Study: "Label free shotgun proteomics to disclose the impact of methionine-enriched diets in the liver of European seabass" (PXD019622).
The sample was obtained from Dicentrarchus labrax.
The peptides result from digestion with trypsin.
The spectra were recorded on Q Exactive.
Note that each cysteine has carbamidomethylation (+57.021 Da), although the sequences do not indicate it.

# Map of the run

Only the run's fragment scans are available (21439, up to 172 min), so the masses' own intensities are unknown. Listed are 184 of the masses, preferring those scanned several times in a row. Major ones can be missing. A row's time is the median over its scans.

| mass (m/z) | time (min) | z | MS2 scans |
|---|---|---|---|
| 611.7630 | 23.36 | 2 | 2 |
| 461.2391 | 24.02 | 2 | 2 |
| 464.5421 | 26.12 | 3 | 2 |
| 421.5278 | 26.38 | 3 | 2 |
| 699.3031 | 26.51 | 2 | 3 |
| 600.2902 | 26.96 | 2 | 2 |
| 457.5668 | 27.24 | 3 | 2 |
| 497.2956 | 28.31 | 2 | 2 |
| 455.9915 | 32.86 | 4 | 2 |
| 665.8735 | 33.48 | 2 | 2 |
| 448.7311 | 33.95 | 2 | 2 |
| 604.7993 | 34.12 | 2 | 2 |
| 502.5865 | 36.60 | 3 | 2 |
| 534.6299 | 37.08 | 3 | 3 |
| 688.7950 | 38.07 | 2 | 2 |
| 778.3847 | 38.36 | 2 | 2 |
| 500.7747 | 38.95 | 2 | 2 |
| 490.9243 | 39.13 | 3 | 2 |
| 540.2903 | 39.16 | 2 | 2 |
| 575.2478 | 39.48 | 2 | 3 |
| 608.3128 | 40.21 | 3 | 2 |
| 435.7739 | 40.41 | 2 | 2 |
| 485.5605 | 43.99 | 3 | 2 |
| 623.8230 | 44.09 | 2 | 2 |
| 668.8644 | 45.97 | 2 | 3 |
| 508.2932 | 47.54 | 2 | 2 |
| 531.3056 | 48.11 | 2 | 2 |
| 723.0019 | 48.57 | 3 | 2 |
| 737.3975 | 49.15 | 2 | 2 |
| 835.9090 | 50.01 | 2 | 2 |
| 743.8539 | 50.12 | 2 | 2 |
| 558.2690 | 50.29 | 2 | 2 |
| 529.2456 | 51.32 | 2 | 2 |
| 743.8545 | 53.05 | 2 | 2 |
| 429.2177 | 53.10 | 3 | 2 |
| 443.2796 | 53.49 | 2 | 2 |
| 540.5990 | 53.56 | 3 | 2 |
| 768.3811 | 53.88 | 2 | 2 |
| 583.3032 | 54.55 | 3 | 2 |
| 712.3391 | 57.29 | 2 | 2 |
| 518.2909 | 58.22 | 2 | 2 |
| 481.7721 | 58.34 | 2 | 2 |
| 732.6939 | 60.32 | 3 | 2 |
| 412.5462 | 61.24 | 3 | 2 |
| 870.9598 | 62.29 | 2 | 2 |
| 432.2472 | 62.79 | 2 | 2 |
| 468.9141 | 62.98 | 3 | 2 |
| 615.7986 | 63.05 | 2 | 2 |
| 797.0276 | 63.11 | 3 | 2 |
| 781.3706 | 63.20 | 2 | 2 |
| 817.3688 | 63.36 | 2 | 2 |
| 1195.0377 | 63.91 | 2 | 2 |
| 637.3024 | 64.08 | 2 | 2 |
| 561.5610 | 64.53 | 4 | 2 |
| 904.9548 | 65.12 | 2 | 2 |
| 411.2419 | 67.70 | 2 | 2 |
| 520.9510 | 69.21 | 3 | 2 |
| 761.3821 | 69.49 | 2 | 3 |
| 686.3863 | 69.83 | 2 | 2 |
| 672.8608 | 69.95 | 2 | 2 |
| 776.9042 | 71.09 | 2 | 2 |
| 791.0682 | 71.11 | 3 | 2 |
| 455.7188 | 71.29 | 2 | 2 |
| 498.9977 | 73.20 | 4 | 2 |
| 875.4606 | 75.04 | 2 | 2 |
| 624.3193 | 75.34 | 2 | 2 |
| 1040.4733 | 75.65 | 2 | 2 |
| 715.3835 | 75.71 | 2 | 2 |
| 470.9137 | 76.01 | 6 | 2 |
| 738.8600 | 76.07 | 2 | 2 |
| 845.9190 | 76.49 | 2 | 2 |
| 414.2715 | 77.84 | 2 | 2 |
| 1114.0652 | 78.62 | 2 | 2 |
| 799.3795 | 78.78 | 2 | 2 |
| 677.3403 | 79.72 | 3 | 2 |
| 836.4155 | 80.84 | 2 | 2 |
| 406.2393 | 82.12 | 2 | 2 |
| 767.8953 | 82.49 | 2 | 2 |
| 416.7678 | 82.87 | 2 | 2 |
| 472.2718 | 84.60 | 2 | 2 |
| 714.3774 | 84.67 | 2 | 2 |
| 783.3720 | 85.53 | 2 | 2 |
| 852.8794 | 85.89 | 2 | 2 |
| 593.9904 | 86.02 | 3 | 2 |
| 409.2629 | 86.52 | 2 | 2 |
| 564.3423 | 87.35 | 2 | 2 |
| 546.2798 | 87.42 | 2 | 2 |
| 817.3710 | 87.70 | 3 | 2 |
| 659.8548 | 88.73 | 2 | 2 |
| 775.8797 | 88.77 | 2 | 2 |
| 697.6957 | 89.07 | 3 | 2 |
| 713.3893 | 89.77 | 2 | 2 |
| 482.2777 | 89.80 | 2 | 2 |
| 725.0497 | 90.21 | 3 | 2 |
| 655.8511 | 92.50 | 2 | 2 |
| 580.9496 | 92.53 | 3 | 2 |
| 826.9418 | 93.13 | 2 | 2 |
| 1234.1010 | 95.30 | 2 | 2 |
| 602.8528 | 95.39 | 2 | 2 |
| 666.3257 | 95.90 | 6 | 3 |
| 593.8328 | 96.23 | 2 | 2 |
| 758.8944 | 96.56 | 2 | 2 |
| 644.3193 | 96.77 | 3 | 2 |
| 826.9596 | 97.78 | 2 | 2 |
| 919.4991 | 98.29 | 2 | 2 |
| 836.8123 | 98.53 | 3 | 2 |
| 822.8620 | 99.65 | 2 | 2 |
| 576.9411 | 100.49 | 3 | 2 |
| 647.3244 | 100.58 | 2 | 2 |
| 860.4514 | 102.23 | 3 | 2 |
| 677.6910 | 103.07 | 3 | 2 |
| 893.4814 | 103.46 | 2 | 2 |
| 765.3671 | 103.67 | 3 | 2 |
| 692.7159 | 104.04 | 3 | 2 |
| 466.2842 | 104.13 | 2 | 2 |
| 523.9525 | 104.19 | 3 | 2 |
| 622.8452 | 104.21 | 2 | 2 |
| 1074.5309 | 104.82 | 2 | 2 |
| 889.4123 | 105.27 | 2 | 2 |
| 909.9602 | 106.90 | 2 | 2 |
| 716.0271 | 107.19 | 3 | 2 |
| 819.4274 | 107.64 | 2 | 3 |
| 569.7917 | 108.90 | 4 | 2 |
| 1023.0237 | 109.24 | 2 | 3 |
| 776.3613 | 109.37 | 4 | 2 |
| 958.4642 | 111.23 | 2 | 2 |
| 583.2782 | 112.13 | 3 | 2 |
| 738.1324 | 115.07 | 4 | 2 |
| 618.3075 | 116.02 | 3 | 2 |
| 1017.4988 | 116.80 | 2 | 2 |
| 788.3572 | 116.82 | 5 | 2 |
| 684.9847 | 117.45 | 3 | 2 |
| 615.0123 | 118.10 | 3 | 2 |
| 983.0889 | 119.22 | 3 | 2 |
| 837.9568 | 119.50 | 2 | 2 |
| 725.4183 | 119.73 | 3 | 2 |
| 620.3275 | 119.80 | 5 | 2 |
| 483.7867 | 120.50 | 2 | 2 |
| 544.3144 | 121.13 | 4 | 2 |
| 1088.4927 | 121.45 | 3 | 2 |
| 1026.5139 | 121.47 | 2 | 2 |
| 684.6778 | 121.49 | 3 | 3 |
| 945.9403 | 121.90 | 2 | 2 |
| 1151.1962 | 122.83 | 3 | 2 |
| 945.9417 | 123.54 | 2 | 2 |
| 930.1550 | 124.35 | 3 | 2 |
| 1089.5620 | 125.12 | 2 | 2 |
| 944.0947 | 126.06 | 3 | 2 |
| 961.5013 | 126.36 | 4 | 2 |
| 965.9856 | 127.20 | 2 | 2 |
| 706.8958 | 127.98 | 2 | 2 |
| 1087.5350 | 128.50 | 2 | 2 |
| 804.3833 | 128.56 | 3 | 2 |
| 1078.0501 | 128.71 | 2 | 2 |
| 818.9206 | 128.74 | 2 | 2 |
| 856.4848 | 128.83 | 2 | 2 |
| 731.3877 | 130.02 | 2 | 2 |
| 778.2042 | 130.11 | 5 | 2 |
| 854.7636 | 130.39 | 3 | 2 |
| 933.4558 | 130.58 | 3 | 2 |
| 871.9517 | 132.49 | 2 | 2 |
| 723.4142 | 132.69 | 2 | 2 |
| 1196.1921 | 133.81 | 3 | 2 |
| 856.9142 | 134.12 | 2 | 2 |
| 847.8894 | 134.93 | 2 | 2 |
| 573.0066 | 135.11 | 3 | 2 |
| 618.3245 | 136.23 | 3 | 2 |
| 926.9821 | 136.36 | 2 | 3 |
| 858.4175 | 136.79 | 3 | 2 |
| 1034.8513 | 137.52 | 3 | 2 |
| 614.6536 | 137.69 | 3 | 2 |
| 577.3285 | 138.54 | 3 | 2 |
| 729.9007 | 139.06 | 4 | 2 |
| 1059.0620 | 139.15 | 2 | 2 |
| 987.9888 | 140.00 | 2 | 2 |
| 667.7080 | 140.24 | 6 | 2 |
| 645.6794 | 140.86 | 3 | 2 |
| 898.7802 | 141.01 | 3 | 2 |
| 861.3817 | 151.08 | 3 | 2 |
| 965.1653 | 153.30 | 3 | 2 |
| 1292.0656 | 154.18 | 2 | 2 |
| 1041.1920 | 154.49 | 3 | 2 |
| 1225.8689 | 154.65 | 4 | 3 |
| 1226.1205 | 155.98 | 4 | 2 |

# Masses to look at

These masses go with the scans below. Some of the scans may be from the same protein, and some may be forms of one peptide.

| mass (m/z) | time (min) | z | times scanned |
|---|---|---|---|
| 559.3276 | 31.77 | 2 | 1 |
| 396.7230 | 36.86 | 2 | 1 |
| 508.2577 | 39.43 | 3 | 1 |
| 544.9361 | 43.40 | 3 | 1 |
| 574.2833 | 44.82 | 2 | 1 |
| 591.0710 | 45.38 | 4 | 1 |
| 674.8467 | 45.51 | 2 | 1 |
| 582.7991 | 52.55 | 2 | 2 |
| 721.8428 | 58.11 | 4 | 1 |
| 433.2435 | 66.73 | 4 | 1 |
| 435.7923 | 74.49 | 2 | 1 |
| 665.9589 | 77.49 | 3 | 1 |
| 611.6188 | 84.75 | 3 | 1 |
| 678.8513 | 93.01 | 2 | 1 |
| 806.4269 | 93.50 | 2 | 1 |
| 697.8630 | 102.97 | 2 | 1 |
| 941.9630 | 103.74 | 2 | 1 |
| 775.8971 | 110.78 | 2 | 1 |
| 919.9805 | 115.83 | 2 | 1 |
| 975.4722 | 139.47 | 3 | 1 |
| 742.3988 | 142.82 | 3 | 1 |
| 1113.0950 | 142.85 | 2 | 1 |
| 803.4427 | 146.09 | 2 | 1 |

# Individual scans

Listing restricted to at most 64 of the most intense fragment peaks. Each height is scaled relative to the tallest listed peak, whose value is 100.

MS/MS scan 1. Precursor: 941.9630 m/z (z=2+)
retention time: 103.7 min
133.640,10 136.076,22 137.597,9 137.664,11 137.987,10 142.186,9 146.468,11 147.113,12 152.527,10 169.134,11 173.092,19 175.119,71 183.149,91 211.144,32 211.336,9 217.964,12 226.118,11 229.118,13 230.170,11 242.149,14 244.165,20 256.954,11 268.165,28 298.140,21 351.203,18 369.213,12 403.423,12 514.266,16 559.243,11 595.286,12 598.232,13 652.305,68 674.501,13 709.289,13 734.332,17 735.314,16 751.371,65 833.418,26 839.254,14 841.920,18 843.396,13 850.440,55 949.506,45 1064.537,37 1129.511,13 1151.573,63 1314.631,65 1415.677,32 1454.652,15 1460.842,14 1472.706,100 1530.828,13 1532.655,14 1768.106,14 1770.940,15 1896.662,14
Interpretation: AEPLGTYSDVVVGGTFDR
Match probability: 99%
Explained peaks: 136.076 (immonium Y) | 173.092 (a2) | 175.119 (y1) | 183.149 (PL-CO internal) | 211.144 (PL internal) | 268.165 (PLG internal) | 298.140 (b3) | 369.213 (PLGT internal) | 595.286 (y5) | 652.305 (y6) | 751.371 (y7) | 833.418 (y8-NH3) | 841.920 (y16++) | 850.440 (y8) | 949.506 (y9) | 1064.537 (y10) | 1151.573 (y11) | 1314.631 (y12) | 1415.677 (y13) | 1472.706 (y14)

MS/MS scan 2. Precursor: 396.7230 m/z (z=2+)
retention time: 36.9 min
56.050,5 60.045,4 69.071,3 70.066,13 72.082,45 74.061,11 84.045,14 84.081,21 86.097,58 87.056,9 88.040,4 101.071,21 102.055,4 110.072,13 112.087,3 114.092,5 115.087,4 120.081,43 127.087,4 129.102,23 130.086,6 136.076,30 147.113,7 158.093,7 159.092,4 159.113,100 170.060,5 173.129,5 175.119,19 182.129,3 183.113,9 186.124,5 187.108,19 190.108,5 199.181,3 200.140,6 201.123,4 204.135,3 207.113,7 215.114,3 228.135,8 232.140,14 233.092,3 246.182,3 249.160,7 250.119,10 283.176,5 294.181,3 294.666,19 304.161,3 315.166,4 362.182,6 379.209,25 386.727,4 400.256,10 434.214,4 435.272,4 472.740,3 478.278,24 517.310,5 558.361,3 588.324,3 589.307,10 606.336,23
Interpretation: KADVFGR
Match probability: 98%
Explained peaks: 72.082 (immonium V) | 84.081 (immonium K-NH3) | 88.040 (immonium D) | 112.087 (immonium R-NH3) | 120.081 (immonium F) | 158.093 (y1-NH3) | 175.119 (y1) | 182.129 (b2-H2O) | 183.113 (b2-NH3) | 200.140 (b2) | 215.114 (y2-NH3) | 232.140 (y2) | 315.166 (b3) | 362.182 (y3-NH3) | 379.209 (y3) | 478.278 (y4)

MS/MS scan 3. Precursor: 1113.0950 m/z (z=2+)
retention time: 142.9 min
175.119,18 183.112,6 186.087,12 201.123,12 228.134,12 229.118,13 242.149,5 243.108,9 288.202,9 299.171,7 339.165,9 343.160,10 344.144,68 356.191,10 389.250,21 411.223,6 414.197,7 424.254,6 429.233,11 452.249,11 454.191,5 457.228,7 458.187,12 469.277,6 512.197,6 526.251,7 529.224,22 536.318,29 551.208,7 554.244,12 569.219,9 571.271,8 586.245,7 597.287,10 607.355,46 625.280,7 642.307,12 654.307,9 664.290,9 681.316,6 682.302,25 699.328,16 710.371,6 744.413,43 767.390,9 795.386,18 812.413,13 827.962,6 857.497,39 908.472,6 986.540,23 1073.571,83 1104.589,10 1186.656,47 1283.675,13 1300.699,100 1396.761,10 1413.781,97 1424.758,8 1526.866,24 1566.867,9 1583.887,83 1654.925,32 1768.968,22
Interpretation: IDDLNAGLLNLSELHAFTLR
Match probability: 99%
Explained peaks: 175.119 (y1) | 186.087 (NA internal) | 201.123 (a2) | 228.134 (LN internal) | 229.118 (b2) | 242.149 (AGL internal) | 243.108 (NAG internal) | 288.202 (y2) | 299.171 (LNA internal) | 343.160 (DLN internal) | 344.144 (b3) | 356.191 (LNAG internal) | 389.250 (y3) | 414.197 (DLNA internal) | 429.233 (a4) | 457.228 (b4) | 458.187 (DDLN internal) | 536.318 (y4) | 554.244 (b5-NH3) | 571.271 (b5) | 607.355 (y5) | 625.280 (b6-NH3) | 642.307 (b6) | 681.316 (b7-H2O) | 682.302 (b7-NH3) | 699.328 (b7) | 744.413 (y6) | 795.386 (b8-NH3) | 812.413 (b8) | 827.962 (y15++) | 857.497 (y7) | 908.472 (b9-NH3) | 986.540 (y8) | 1073.571 (y9) | 1104.589 (prec-NH3++) | 1186.656 (y10) | 1283.675 (y11-NH3) | 1300.699 (y11) | 1396.761 (y12-NH3) | 1413.781 (y12) | 1526.866 (y13) | 1566.867 (y14-NH3) | 1583.887 (y14) | 1654.925 (y15) | 1768.968 (y16)

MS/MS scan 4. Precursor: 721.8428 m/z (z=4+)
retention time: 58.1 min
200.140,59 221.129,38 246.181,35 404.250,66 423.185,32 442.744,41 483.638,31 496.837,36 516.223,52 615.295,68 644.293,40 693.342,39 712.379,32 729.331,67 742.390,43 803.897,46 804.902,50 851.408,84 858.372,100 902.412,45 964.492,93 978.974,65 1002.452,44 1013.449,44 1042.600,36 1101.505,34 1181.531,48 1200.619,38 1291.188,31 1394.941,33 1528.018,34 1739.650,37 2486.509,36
Interpretation: GHSSFVNEATFTPDGHHVISASSDGTVK
Match probability: 90%
Explained peaks: 246.181 (y2) | 404.250 (y4) | 516.223 (b5) | 615.295 (b6) | 693.342 (y7) | 729.331 (b7) | 803.897 (y16++) | 851.408 (y9) | 858.372 (b8) | 964.492 (y10) | 1200.619 (y12)

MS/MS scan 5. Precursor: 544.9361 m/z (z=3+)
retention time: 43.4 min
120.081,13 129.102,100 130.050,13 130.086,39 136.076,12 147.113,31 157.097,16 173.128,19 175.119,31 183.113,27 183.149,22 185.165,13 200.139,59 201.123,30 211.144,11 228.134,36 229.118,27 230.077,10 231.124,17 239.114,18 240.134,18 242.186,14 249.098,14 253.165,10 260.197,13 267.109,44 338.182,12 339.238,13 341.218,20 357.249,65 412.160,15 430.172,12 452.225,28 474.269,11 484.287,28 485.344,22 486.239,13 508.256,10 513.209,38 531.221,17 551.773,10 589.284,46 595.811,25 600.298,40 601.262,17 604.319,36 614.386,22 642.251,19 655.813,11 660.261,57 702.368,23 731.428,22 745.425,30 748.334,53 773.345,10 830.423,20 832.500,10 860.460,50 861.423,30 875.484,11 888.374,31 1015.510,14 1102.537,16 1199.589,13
Interpretation: HEYTELDMEKPLK
Match probability: 99%
Explained peaks: 129.102 (y1-H2O) | 130.086 (y1-NH3) | 136.076 (immonium Y) | 147.113 (y1) | 239.114 (a2) | 242.186 (y2-H2O) | 249.098 (b2-H2O) | 260.197 (y2) | 267.109 (b2) | 339.238 (y3-H2O) | 357.249 (y3) | 412.160 (b3-H2O) | 430.172 (b3) | 485.344 (y4) | 486.239 (MEKP internal) | 513.209 (b4-H2O) | 531.221 (b4) | 614.386 (y5) | 642.251 (b5-H2O) | 660.261 (b5) | 745.425 (y6) | 773.345 (b6) | 860.460 (y7) | 888.374 (b7)

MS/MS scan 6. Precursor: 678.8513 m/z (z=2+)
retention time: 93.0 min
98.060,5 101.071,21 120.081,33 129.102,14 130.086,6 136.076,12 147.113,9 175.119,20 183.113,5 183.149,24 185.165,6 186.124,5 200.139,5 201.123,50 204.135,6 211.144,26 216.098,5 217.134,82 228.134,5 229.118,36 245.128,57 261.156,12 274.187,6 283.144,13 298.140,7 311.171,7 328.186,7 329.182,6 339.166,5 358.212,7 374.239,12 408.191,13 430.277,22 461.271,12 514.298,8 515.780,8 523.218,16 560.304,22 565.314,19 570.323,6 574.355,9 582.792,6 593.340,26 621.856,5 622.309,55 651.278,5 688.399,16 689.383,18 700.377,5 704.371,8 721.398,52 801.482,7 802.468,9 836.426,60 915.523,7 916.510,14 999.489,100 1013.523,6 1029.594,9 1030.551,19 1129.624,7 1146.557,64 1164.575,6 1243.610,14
Interpretation: IPFYDQYGVVR
Match probability: 99%
Explained peaks: 101.071 (immonium Q) | 120.081 (immonium F) | 136.076 (immonium Y) | 175.119 (y1) | 183.149 (a2) | 211.144 (b2) | 217.134 (PF-CO internal) | 245.128 (PF internal) | 274.187 (y2) | 358.212 (b3) | 408.191 (PFY internal) | 430.277 (y4) | 523.218 (PFYD internal) | 593.340 (y5) | 622.309 (y10++) | 651.278 (PFYDQ internal) | 704.371 (y6-NH3) | 721.398 (y6) | 836.426 (y7) | 999.489 (y8) | 1146.557 (y9) | 1164.575 (b10-H2O) | 1243.610 (y10)
Likely interfering peptide: DLVDNLKGELGGK [z=2] - 147.113 (y1) | 204.135 (y2) | 229.118 (b2) | 261.156 (y3) | 328.186 (b3) | 374.239 (y4) | 560.304 (y6) | 688.399 (y7) | 801.482 (y8) | 915.523 (y9) | 1030.551 (y10) | 1129.624 (y11)

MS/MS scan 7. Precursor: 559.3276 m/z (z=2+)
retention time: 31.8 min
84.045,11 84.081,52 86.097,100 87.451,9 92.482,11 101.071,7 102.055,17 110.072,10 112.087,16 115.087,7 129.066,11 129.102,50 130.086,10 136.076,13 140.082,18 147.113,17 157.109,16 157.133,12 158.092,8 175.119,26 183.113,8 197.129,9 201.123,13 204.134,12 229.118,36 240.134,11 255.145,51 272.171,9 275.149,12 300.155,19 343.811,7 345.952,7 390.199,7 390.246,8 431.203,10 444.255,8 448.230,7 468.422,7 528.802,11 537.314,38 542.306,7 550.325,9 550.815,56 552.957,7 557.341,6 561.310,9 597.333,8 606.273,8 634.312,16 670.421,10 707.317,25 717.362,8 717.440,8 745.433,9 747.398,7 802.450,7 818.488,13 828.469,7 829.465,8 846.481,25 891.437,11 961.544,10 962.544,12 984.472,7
Interpretation: RYQIIATPR
Match probability: 99%
Explained peaks: 84.045 (immonium Q-NH3) | 86.097 (immonium L/I) | 101.071 (immonium Q) | 112.087 (immonium R-NH3) | 136.076 (immonium Y) | 157.109 (y1-H2O) | 158.092 (y1-NH3) | 175.119 (y1) | 255.145 (y2-NH3) | 272.171 (y2) | 431.203 (b3-NH3) | 444.255 (y4) | 448.230 (b3) | 550.325 (prec-H2O++) | 550.815 (prec-NH3++) | 557.341 (y5) | 561.310 (b4) | 670.421 (y6) | 717.440 (a6) | 745.433 (b6) | 818.488 (a7) | 828.469 (b7-H2O) | 846.481 (b7) | 961.544 (y8) | 962.544 (y8 iso1)

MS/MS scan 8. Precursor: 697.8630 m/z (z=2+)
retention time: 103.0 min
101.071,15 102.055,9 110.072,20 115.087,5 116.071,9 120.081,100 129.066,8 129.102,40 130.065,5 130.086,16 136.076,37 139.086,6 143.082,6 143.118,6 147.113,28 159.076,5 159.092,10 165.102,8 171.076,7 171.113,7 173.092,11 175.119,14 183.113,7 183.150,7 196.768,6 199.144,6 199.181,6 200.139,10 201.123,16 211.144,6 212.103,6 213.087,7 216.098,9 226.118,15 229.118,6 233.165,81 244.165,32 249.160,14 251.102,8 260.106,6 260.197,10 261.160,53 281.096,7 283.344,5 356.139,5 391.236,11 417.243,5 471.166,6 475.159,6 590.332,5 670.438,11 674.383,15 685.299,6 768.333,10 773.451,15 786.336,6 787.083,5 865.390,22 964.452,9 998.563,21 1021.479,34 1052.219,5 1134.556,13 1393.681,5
Interpretation: FLIGVCDQAMLK
Match probability: 99%
Explained peaks: 101.071 (immonium Q) | 120.081 (immonium F) | 129.102 (y1-H2O) | 130.086 (y1-NH3) | 143.118 (IG-CO internal) | 147.113 (y1) | 171.113 (IG internal) | 233.165 (a2) | 260.106 (VC internal) | 260.197 (y2) | 261.160 (b2) | 391.236 (y3) | 475.159 (CDQA internal) | 590.332 (y5) | 865.390 (y7) | 964.452 (y8) | 1021.479 (y9) | 1134.556 (y10)
Likely interfering peptide: SHMDITTPPLPQVSAEVLR [z=3] - 175.119 (y1) | 356.139 (b3) | 471.166 (b4) | 674.383 (y6) | 685.299 (b6) | 773.451 (y7) | 998.563 (y9)

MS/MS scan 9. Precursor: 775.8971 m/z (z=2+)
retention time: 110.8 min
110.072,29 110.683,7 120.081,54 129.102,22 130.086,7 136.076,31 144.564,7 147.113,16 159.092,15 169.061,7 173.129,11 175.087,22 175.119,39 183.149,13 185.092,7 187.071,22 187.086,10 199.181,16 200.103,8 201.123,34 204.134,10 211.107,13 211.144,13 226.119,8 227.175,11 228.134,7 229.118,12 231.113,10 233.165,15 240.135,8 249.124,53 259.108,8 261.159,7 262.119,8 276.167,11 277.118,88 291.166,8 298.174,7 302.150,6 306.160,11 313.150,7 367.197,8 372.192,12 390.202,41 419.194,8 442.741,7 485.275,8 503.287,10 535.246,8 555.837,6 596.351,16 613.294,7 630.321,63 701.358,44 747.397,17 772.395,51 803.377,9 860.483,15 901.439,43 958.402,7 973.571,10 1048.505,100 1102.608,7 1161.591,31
Interpretation: GENFEIIIVDTSGR selected as M+1
Match probability: 80%
Explained peaks: 120.081 (immonium F) | 169.061 (b2-H2O) | 175.119 (y1) | 187.071 (b2) | 535.246 (y5) | 747.397 (y7) | 860.483 (y8) | 973.571 (y9) | 1102.608 (y10)

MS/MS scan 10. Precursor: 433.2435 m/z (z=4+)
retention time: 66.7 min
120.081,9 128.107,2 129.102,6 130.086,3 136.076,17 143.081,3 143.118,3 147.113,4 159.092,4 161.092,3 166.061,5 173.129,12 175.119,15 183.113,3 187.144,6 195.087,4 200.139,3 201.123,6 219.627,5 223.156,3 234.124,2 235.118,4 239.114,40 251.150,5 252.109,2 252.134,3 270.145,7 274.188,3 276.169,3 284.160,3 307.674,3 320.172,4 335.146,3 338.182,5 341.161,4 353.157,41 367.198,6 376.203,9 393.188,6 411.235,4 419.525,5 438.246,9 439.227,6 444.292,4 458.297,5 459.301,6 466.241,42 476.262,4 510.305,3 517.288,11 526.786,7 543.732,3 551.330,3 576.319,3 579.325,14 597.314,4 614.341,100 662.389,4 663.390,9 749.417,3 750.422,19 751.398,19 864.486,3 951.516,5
Interpretation: THNILVTSIHPGWVR
Match probability: 99%
Explained peaks: 159.092 (immonium W) | 173.129 (VT-CO internal) | 175.119 (y1) | 183.113 (VT-H2O internal) | 201.123 (VT internal) | 223.156 (IH-CO internal) | 235.118 (HP internal) | 239.114 (b2) | 251.150 (IH internal) | 252.109 (HN internal) | 274.188 (y2) | 307.674 (y5++) | 320.172 (SIH-H2O internal) | 335.146 (b3-H2O) | 338.182 (SIH internal) | 341.161 (PGW internal) | 353.157 (b3) | 376.203 (y6++) | 438.246 (a4) | 439.227 (TSIH internal) | 466.241 (b4) | 476.262 (y8++) | 517.288 (y4) | 526.786 (y9++) | 551.330 (a5) | 576.319 (y10++) | 579.325 (b5) | 597.314 (y5-NH3) | 614.341 (y5) | 751.398 (y6) | 864.486 (y7) | 951.516 (y8)

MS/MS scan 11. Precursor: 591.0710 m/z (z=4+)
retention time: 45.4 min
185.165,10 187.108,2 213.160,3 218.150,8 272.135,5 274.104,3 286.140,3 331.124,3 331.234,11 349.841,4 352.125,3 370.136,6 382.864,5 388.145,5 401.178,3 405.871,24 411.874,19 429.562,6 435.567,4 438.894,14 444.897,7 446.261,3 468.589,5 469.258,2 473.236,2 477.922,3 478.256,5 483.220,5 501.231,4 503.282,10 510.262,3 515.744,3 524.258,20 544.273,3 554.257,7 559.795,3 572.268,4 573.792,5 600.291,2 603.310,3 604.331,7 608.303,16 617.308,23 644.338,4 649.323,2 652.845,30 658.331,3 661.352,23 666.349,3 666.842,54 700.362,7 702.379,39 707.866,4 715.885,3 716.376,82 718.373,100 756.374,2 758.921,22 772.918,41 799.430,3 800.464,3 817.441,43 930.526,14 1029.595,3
Interpretation: RDEAQRPGHVSVVIVGGTGDLAK
Match probability: 99%
Explained peaks: 185.165 (VI-CO internal) | 187.108 (VS internal) | 213.160 (VI internal) | 218.150 (y2) | 272.135 (b2) | 274.104 (TGD internal) | 286.140 (GDL internal) | 331.124 (GTGD internal) | 331.234 (y3) | 349.841 (b9+++) | 382.864 (b10+++) | 401.178 (b3) | 411.874 (b11+++) | 444.897 (b12+++) | 446.261 (y4) | 477.922 (b13+++) | 478.256 (b13+++ iso1) | 503.282 (y5) | 515.744 (b9-NH3++) | 524.258 (b9++) | 573.792 (b10++) | 604.331 (y6) | 608.303 (b11-H2O++) | 617.308 (b11++) | 658.331 (b12-NH3++) | 661.352 (y7) | 666.842 (b12++) | 700.362 (y8-H2O) | 707.866 (b13-NH3++) | 716.376 (b13++) | 718.373 (y8) | 756.374 (b6) | 772.918 (b14++) | 799.430 (y9-H2O) | 817.441 (y9) | 930.526 (y10) | 1029.595 (y11)

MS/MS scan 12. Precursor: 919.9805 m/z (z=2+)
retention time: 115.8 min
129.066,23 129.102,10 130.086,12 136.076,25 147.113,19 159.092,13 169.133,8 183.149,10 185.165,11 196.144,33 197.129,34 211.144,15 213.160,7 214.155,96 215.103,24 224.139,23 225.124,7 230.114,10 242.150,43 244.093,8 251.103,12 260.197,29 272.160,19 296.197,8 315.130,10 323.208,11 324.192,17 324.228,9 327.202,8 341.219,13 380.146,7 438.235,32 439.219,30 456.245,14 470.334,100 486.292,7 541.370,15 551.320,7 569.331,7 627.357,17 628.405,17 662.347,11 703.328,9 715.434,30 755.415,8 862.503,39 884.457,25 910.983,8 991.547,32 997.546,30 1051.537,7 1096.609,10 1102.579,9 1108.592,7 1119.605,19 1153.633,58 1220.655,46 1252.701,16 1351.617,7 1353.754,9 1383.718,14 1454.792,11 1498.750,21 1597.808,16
Interpretation: QIVDYTQEFSSAPLLK
Match probability: 99%
Explained peaks: 129.102 (y1-H2O) | 130.086 (y1-NH3) | 136.076 (immonium Y) | 147.113 (y1) | 183.149 (PL-CO internal) | 185.165 (IV-CO internal) | 211.144 (PL internal) | 213.160 (IV internal) | 214.155 (a2) | 215.103 (VD internal) | 224.139 (b2-H2O) | 225.124 (b2-NH3) | 230.114 (TQ internal) | 242.150 (b2) | 260.197 (y2) | 323.208 (b3-H2O) | 324.192 (b3-NH3) | 324.228 (PLL internal) | 341.219 (b3) | 380.146 (DYT internal) | 438.235 (b4-H2O) | 439.219 (b4-NH3) | 456.245 (b4) | 470.334 (y4) | 541.370 (y5) | 628.405 (y6) | 703.328 (b6-NH3) | 715.434 (y7) | 862.503 (y8) | 910.983 (prec-H2O++) | 991.547 (y9) | 1102.579 (y10-NH3) | 1119.605 (y10) | 1220.655 (y11) | 1351.617 (b12-H2O) | 1383.718 (y12) | 1498.750 (y13) | 1597.808 (y14)

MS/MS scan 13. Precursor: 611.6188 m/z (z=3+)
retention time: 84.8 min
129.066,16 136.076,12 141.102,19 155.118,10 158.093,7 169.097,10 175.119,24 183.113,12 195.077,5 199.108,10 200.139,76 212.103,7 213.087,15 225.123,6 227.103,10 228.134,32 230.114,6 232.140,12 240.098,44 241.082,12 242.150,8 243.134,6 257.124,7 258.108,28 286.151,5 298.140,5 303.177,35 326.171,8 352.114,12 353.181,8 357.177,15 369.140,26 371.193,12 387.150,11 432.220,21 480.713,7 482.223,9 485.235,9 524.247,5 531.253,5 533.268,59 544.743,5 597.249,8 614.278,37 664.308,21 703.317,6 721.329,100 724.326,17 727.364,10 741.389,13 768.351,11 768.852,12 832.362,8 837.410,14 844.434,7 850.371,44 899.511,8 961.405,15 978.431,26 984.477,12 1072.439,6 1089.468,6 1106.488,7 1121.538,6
Interpretation: NIEQELQQEGMTEAGR
Match probability: 99%
Explained peaks: 129.066 (AG internal) | 158.093 (y1-NH3) | 175.119 (y1) | 200.139 (a2) | 225.123 (IE-H2O internal) | 228.134 (b2) | 230.114 (EQ-CO internal) | 232.140 (y2) | 240.098 (EQ-H2O internal) | 242.150 (LQ internal) | 243.134 (IE internal) | 257.124 (QQ internal) | 258.108 (EQ internal) | 286.151 (y3-NH3) | 303.177 (y3) | 353.181 (IEQ-H2O internal) | 357.177 (b3) | 369.140 (EQE-H2O internal) | 371.193 (IEQ internal) | 387.150 (EQE internal) | 432.220 (y4) | 480.713 (y9-H2O++) | 485.235 (b4) | 533.268 (y5) | 544.743 (y10-H2O++) | 597.249 (b5-NH3) | 614.278 (b5) | 664.308 (y6) | 703.317 (y7-H2O) | 721.329 (y7) | 727.364 (b6) | 832.362 (y8-H2O) | 837.410 (b7-H2O) | 850.371 (y8) | 961.405 (y9-NH3) | 978.431 (y9) | 1089.468 (y10-NH3) | 1106.488 (y10)

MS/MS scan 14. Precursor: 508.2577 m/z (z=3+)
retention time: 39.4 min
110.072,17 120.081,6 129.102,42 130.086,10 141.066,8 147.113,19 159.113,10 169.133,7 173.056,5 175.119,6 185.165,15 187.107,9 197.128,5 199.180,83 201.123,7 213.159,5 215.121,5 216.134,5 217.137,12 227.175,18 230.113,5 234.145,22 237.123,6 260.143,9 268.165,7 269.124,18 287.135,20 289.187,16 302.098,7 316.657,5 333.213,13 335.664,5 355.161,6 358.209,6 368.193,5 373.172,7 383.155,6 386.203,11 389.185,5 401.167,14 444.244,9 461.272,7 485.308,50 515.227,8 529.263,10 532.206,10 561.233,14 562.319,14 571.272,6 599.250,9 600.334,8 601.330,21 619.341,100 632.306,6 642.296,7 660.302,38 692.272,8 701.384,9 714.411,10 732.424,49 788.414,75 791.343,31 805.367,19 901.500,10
Interpretation: MKEGDVMIGTQVSK
Match probability: 99%
Explained peaks: 129.102 (y1-H2O) | 130.086 (y1-NH3) | 147.113 (y1) | 216.134 (y2-H2O) | 234.145 (y2) | 260.143 (b2) | 269.124 (GTQ-H2O internal) | 287.135 (GTQ internal) | 302.098 (EGD internal) | 333.213 (y3) | 386.203 (GTQV internal) | 389.185 (b3) | 401.167 (EGDV internal) | 444.244 (y4-NH3) | 461.272 (y4) | 561.233 (b5) | 562.319 (y5) | 601.330 (y6-H2O) | 619.341 (y6) | 632.306 (a6) | 642.296 (b6-H2O) | 660.302 (b6) | 714.411 (y7-H2O) | 732.424 (y7) | 791.343 (b7)
Likely interfering peptide: LLSTDPVAAK [z=2] - 227.175 (b2) | 289.187 (y3) | 485.308 (y5) | 600.334 (y6) | 701.384 (y7) | 788.414 (y8) | 901.500 (y9)

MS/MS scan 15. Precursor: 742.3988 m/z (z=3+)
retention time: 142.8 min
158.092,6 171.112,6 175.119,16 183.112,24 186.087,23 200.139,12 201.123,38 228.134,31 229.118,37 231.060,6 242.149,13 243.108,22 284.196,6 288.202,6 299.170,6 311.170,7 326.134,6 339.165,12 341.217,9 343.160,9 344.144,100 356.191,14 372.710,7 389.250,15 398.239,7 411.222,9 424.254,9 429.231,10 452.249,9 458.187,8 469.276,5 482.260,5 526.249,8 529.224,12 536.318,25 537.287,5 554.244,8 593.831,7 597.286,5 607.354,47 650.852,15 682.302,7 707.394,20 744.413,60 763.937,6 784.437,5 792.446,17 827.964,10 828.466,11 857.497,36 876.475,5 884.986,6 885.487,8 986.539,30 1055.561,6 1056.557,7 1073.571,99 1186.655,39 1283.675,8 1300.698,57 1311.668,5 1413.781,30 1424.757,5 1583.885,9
The same neutral mass as scan 3, in a different charge state and at about the same time. Recurring here: that scan's y7, y8, y9, y10, y11, y12, y14 and y15++.
Interpretation: IDDLNAGLLNLSELHAFTLR
Match probability: 90%
Explained peaks: 158.092 (y1-NH3) | 171.112 (GL internal) | 175.119 (y1) | 186.087 (NA internal) | 200.139 (LN-CO internal) | 201.123 (a2) | 228.134 (LN internal) | 229.118 (b2) | 231.060 (DD internal) | 242.149 (AGL internal) | 243.108 (NAG internal) | 284.196 (GLL internal) | 288.202 (y2) | 299.170 (LNA internal) | 326.134 (b3-H2O) | 341.217 (LLN internal) | 343.160 (DLN internal) | 344.144 (b3) | 356.191 (LNAG internal) | 372.710 (y6++) | 389.250 (y3) | 398.239 (GLLN internal) | 458.187 (DDLN internal) | 536.318 (y4) | 537.287 (y9++) | 554.244 (b5-NH3) | 593.831 (y10++) | 607.354 (y5) | 650.852 (y11++) | 682.302 (b7-NH3) | 707.394 (y12++) | 744.413 (y6) | 763.937 (y13++) | 792.446 (y14++) | 827.964 (y15++) | 828.466 (y15++ iso1) | 857.497 (y7) | 876.475 (y16-NH3++) | 884.986 (y16++) | 885.487 (y16++ iso1) | 986.539 (y8) | 1055.561 (y9-H2O) | 1056.557 (y19++) | 1073.571 (y9) | 1186.655 (y10) | 1283.675 (y11-NH3) | 1300.698 (y11) | 1413.781 (y12) | 1583.885 (y14)

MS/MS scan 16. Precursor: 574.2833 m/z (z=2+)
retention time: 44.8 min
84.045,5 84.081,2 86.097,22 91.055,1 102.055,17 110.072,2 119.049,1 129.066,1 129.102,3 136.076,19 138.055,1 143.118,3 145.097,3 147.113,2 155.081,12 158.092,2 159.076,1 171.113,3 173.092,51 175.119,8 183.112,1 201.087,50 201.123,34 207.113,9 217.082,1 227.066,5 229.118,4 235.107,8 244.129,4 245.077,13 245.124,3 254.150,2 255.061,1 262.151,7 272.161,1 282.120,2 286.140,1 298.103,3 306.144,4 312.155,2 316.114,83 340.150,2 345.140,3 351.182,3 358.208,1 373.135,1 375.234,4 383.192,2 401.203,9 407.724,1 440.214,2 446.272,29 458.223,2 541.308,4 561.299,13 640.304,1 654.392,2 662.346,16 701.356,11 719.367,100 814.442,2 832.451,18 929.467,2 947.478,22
Interpretation: AEDIGTDALSR
Match probability: 99%
Explained peaks: 84.045 (immonium E-H2O) | 86.097 (immonium L/I) | 102.055 (immonium E) | 143.118 (IG-CO internal) | 158.092 (y1-NH3) | 159.076 (GT internal) | 171.113 (IG internal) | 173.092 (a2) | 175.119 (y1) | 183.112 (LS-H2O internal) | 201.087 (b2) | 201.123 (LS internal) | 217.082 (TD internal) | 227.066 (ED-H2O internal) | 229.118 (DI internal) | 245.077 (ED internal) | 245.124 (y2-NH3) | 254.150 (IGT-H2O internal) | 262.151 (y2) | 272.161 (IGT internal) | 286.140 (DIG internal) | 298.103 (b3-H2O) | 316.114 (b3) | 345.140 (GTDA internal) | 351.182 (y7-H2O++) | 358.208 (y3-NH3) | 375.234 (y3) | 401.203 (TDAL internal) | 407.724 (y8-H2O++) | 446.272 (y4) | 561.299 (y5) | 662.346 (y6) | 701.356 (y7-H2O) | 719.367 (y7) | 814.442 (y8-H2O) | 832.451 (y8) | 929.467 (y9-H2O) | 947.478 (y9)

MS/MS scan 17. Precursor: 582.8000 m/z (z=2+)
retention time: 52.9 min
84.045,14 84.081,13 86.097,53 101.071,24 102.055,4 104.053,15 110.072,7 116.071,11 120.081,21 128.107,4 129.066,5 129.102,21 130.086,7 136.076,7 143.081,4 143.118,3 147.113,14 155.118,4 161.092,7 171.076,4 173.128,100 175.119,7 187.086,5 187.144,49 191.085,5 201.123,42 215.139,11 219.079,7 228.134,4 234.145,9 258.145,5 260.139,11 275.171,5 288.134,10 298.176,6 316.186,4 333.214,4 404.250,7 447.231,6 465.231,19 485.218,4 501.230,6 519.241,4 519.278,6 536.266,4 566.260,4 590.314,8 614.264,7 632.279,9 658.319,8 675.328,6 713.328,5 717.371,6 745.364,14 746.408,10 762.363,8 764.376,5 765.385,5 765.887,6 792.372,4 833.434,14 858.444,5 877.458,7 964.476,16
Interpretation: TVMSGVADAVSK
Match probability: 99%
Explained peaks: 84.081 (immonium K-NH3) | 104.053 (immonium M) | 129.102 (y1-H2O) | 130.086 (y1-NH3) | 147.113 (y1) | 173.128 (a2) | 201.123 (b2) | 228.134 (GVA internal) | 234.145 (y2) | 258.145 (AVS internal) | 316.186 (y3-NH3) | 333.214 (y3) | 404.250 (y4) | 519.278 (y5) | 590.314 (y6) | 746.408 (y8) | 833.434 (y9) | 964.476 (y10)

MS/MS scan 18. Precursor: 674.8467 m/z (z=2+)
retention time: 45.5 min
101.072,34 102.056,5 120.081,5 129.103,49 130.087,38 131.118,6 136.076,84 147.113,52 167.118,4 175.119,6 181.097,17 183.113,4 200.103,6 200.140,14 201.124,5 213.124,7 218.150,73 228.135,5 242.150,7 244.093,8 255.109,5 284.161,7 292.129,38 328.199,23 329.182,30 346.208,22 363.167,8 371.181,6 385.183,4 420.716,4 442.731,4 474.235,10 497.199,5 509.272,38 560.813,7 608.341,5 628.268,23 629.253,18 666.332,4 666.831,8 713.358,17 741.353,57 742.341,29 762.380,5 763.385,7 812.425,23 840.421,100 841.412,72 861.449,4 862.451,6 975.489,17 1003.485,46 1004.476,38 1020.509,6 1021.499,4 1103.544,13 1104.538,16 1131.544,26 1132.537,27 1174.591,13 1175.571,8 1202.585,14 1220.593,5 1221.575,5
Interpretation: [+42.0106]-ADRENLVYQAK
Match probability: 99%
Explained peaks: 101.072 (immonium Q) | 102.056 (immonium E) | 129.103 (y1-H2O) | 130.087 (y1-NH3) | 136.076 (immonium Y) | 147.113 (y1) | 200.103 (QA internal) | 200.140 (y2-H2O) | 201.124 (y2-NH3) | 218.150 (y2) | 228.135 (NL internal) | 244.093 (EN internal) | 292.129 (YQ internal) | 328.199 (y3-H2O) | 329.182 (y3-NH3) | 346.208 (y3) | 363.167 (YQA internal) | 371.181 (b6++) | 385.183 (b3) | 420.716 (b7++) | 497.199 (b4-NH3) | 509.272 (y4) | 560.813 (y9++) | 608.341 (y5) | 628.268 (b5) | 666.332 (prec-NH3++) | 713.358 (a6) | 741.353 (b6) | 812.425 (a7) | 840.421 (b7) | 975.489 (a8) | 1003.485 (b8) | 1103.544 (a9) | 1104.538 (a9 iso1) | 1131.544 (b9) | 1174.591 (a10) | 1202.585 (b10)

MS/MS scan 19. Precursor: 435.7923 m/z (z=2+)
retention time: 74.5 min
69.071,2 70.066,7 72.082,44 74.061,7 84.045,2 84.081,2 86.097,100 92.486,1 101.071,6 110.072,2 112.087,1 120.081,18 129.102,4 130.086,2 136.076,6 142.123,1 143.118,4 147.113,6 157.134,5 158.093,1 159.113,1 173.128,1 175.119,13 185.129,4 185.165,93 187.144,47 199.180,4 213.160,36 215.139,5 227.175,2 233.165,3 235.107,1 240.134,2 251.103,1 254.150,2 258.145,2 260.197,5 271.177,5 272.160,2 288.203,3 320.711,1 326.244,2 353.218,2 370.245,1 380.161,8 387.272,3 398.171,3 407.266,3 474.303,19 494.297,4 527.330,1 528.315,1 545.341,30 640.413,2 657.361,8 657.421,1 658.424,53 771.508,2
Interpretation: VILASVLR
Match probability: 99%
Explained peaks: 72.082 (immonium V) | 86.097 (immonium L/I) | 112.087 (immonium R-NH3) | 157.134 (LA-CO internal) | 158.093 (y1-NH3) | 175.119 (y1) | 185.129 (LA internal) | 185.165 (a2) | 199.180 (IL-CO internal) | 213.160 (b2) | 227.175 (IL internal) | 240.134 (ASV-H2O internal) | 254.150 (LAS-H2O internal) | 258.145 (ASV internal) | 271.177 (y2-NH3) | 272.160 (LAS internal) | 288.203 (y2) | 320.711 (y6-H2O++) | 326.244 (b3) | 370.245 (y3-NH3) | 387.272 (y3) | 474.303 (y4) | 527.330 (y5-H2O) | 528.315 (y5-NH3) | 545.341 (y5) | 640.413 (y6-H2O) | 658.424 (y6) | 771.508 (y7)

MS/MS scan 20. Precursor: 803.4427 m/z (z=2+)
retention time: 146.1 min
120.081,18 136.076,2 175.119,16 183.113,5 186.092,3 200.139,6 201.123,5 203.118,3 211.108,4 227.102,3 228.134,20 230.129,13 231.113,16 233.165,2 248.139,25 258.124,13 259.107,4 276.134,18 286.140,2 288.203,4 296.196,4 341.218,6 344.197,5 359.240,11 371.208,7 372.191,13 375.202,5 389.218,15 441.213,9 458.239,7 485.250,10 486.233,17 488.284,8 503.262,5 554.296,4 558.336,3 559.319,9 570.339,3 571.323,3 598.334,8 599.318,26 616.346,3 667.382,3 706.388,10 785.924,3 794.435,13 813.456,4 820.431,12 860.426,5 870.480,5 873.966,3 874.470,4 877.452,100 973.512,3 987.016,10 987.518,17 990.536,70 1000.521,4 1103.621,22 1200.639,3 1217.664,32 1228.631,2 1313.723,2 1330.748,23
Interpretation: QFLNLLGNFAEALR
Match probability: 99%
Explained peaks: 120.081 (immonium F) | 175.119 (y1) | 200.139 (LN-CO internal) | 228.134 (LN internal) | 248.139 (a2) | 258.124 (b2-H2O) | 259.107 (b2-NH3) | 276.134 (b2) | 288.203 (y2) | 341.218 (LNL internal) | 359.240 (y3) | 371.208 (b3-H2O) | 372.191 (b3-NH3) | 375.202 (FLN internal) | 389.218 (b3) | 485.250 (b4-H2O) | 486.233 (b4-NH3) | 488.284 (y4) | 503.262 (b4) | 559.319 (y5) | 598.334 (b5-H2O) | 599.318 (b5-NH3) | 616.346 (b5) | 706.388 (y6) | 794.435 (prec-H2O++) | 820.431 (y7) | 860.426 (y8-NH3) | 877.452 (y8) | 973.512 (y9-NH3) | 990.536 (y9) | 1103.621 (y10) | 1200.639 (y11-NH3) | 1217.664 (y11) | 1313.723 (y12-NH3) | 1330.748 (y12)

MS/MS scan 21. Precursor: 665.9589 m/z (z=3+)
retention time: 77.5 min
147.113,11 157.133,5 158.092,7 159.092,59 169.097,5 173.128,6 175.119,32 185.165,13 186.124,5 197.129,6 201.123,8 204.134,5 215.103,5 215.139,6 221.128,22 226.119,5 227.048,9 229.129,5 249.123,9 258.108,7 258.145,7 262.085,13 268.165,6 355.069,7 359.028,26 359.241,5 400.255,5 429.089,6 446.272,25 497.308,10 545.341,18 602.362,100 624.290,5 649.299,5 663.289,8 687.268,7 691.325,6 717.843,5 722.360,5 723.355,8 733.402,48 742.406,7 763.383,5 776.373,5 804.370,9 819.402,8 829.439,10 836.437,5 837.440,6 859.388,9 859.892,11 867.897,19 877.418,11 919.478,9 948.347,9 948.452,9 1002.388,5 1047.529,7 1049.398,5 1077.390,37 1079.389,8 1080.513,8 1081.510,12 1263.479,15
Interpretation: TCQGDRDDEWMGVSLAR
Match probability: 99%
Explained peaks: 158.092 (y1-NH3) | 159.092 (immonium W) | 173.128 (SL-CO internal) | 175.119 (y1) | 201.123 (SL internal) | 229.129 (y2-NH3) | 262.085 (b2) | 359.241 (y3) | 446.272 (y4) | 545.341 (y5) | 602.362 (y6) | 717.843 (y12++) | 733.402 (y7) | 859.388 (y15-NH3++) | 859.892 (y15-NH3++ iso1) | 867.897 (y15++) | 919.478 (y8) | 948.347 (b8) | 1049.398 (a9) | 1077.390 (b9) | 1263.479 (b10)

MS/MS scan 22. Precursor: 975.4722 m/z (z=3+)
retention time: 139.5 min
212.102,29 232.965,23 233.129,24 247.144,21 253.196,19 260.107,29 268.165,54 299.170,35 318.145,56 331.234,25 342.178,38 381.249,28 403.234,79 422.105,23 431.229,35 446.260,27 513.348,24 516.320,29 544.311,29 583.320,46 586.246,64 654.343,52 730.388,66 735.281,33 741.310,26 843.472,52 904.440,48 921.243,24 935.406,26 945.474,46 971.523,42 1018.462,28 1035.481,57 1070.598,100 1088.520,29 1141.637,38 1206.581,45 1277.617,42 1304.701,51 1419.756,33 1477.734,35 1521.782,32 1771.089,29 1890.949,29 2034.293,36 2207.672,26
Interpretation: YPGIISADSMPGGGTTDYAVQIFHDAIK
Match probability: 98%
Explained peaks: 212.102 (PGG internal) | 233.129 (a2) | 268.165 (PGI internal) | 299.170 (AVQ internal) | 318.145 (b3) | 331.234 (y3) | 381.249 (PGII internal) | 403.234 (a4) | 431.229 (b4) | 446.260 (y4) | 516.320 (a5) | 544.311 (b5) | 583.320 (y5) | 730.388 (y6) | 843.472 (y7) | 904.440 (b9) | 945.474 (y18++) | 971.523 (y8) | 1035.481 (b10) | 1070.598 (y9) | 1141.637 (y10) | 1304.701 (y11)

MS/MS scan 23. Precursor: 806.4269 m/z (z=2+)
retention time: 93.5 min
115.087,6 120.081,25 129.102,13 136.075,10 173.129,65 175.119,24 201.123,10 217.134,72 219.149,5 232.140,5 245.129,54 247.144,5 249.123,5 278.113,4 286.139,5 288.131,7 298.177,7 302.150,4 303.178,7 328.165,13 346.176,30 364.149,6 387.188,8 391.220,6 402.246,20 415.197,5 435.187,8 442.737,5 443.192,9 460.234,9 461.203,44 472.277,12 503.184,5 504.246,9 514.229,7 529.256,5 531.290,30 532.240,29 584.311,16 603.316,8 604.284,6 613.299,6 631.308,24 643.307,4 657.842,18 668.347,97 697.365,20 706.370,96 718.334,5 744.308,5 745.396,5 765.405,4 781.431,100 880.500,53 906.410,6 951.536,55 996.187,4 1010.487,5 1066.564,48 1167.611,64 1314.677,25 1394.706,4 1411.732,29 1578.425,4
Interpretation: SLPFTDAVIHEVQR
Match probability: 99%
Explained peaks: 120.081 (immonium F) | 173.129 (a2) | 175.119 (y1) | 201.123 (b2) | 217.134 (PF-CO internal) | 245.129 (PF internal) | 249.123 (FT internal) | 286.139 (DAV internal) | 298.177 (b3) | 303.178 (y2) | 328.165 (PFT-H2O internal) | 346.176 (PFT internal) | 364.149 (FTD internal) | 387.188 (TDAV internal) | 402.246 (y3) | 435.187 (FTDA internal) | 461.203 (PFTD internal) | 531.290 (y4) | 532.240 (PFTDA internal) | 584.311 (y10++) | 631.308 (PFTDAV internal) | 643.307 (b6-H2O) | 657.842 (y11++) | 668.347 (y5) | 697.365 (y12-H2O++) | 706.370 (y12++) | 781.431 (y6) | 880.500 (y7) | 951.536 (y8) | 1066.564 (y9) | 1167.611 (y10) | 1314.677 (y11) | 1394.706 (y12-NH3) | 1411.732 (y12)

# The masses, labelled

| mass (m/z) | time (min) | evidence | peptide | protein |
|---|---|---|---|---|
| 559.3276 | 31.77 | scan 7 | RYQIIATPR | Cytochrome P450 2G1 (A0A8C4ENN1) |
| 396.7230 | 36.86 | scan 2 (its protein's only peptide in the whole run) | KADVFGR | IMD domain-containing protein (A0A8P4GFK3) (rests on one peptide) |
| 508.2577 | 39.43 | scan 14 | MKEGDVMIGTQVSK | Prostaglandin reductase 1 (A0A8C4EBN5) |
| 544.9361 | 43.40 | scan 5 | HEYTELDMEKPLK | ubxn1 |
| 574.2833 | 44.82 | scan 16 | AEDIGTDALSR | MN-Alpha2 (A0A1L6V006) |
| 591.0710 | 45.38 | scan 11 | RDEAQRPGHVSVVIVGGTGDLAK | h6pd |
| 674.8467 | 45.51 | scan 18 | [+42.0106]-ADRENLVYQAK | 14-3-3 protein epsilon (A0A8C4E4C8) |
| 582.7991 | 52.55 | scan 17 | TVMSGVADAVSK | MN-Alpha2 (A0A1L6V006) |
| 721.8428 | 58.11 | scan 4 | GHSSFVNEATFTPDGHHVISASSDGTVK | smu1a |
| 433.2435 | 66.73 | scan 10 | THNILVTSIHPGWVR | C-factor (A0A8P4FXY7) |
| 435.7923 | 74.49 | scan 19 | VILASVLR | Cytochrome P450 4V2 (A0A8C4INV9) |
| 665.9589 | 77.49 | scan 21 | TCQGDRDDEWMGVSLAR | itga9 |
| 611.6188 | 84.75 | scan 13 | NIEQELQQEGMTEAGR | h6pd |
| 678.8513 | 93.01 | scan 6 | IPFYDQYGVVR | h6pd |
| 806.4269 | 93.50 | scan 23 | SLPFTDAVIHEVQR | Cytochrome P450 2G1 (A0A8C4ENN1) |
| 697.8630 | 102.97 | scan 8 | FLIGVCDQAMLK | COASY |
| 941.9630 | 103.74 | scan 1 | AEPLGTYSDVVVGGTFDR | COASY |
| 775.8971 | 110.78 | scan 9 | GENFEIIIVDTSGR selected as M+1 (uncertain) | srp54, if the peptide is right |
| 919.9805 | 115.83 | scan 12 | QIVDYTQEFSSAPLLK | Cytochrome P450 4V2 (A0A8C4INV9) |
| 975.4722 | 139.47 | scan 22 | YPGIISADSMPGGGTTDYAVQIFHDAIK | tdh |
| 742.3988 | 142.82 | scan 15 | IDDLNAGLLNLSELHAFTLR | MN-Alpha2 (A0A1L6V006) |
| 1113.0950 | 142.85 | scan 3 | IDDLNAGLLNLSELHAFTLR | MN-Alpha2 (A0A1L6V006) |
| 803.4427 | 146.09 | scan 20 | QFLNLLGNFAEALR | Cytochrome P450 2G1 (A0A8C4ENN1) |

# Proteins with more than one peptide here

- Scans 1 and 8: 2 peptides of Bifunctional coenzyme A synthase (COASY, E6ZHF6). These scans cover residues 181-198 and 218-229 of its 560 residues.
- Scans 3, 15, 16 and 17: 3 peptides of MN-Alpha2 (A0A1L6V006). These scans cover residues 22-32 and 63-94 of its 143 residues.
- Scans 6, 11 and 13: 3 peptides of GDH/6PGL endoplasmic bifunctional protein (h6pd, A0A8P4G5N0). These scans cover residues 22-44, 128-143 and 256-266 of its 791 residues.
- Scans 7, 20 and 23: 3 peptides of Cytochrome P450 2G1 (LOC127363091, A0A8C4ENN1). These scans cover residues 195-208, 346-359 and 484-492 of its 492 residues.
- Scans 12 and 19: 2 peptides of Cytochrome P450 4V2 (LOC127354052, A0A8C4INV9). These scans cover residues 75-90 and 474-481 of its 522 residues.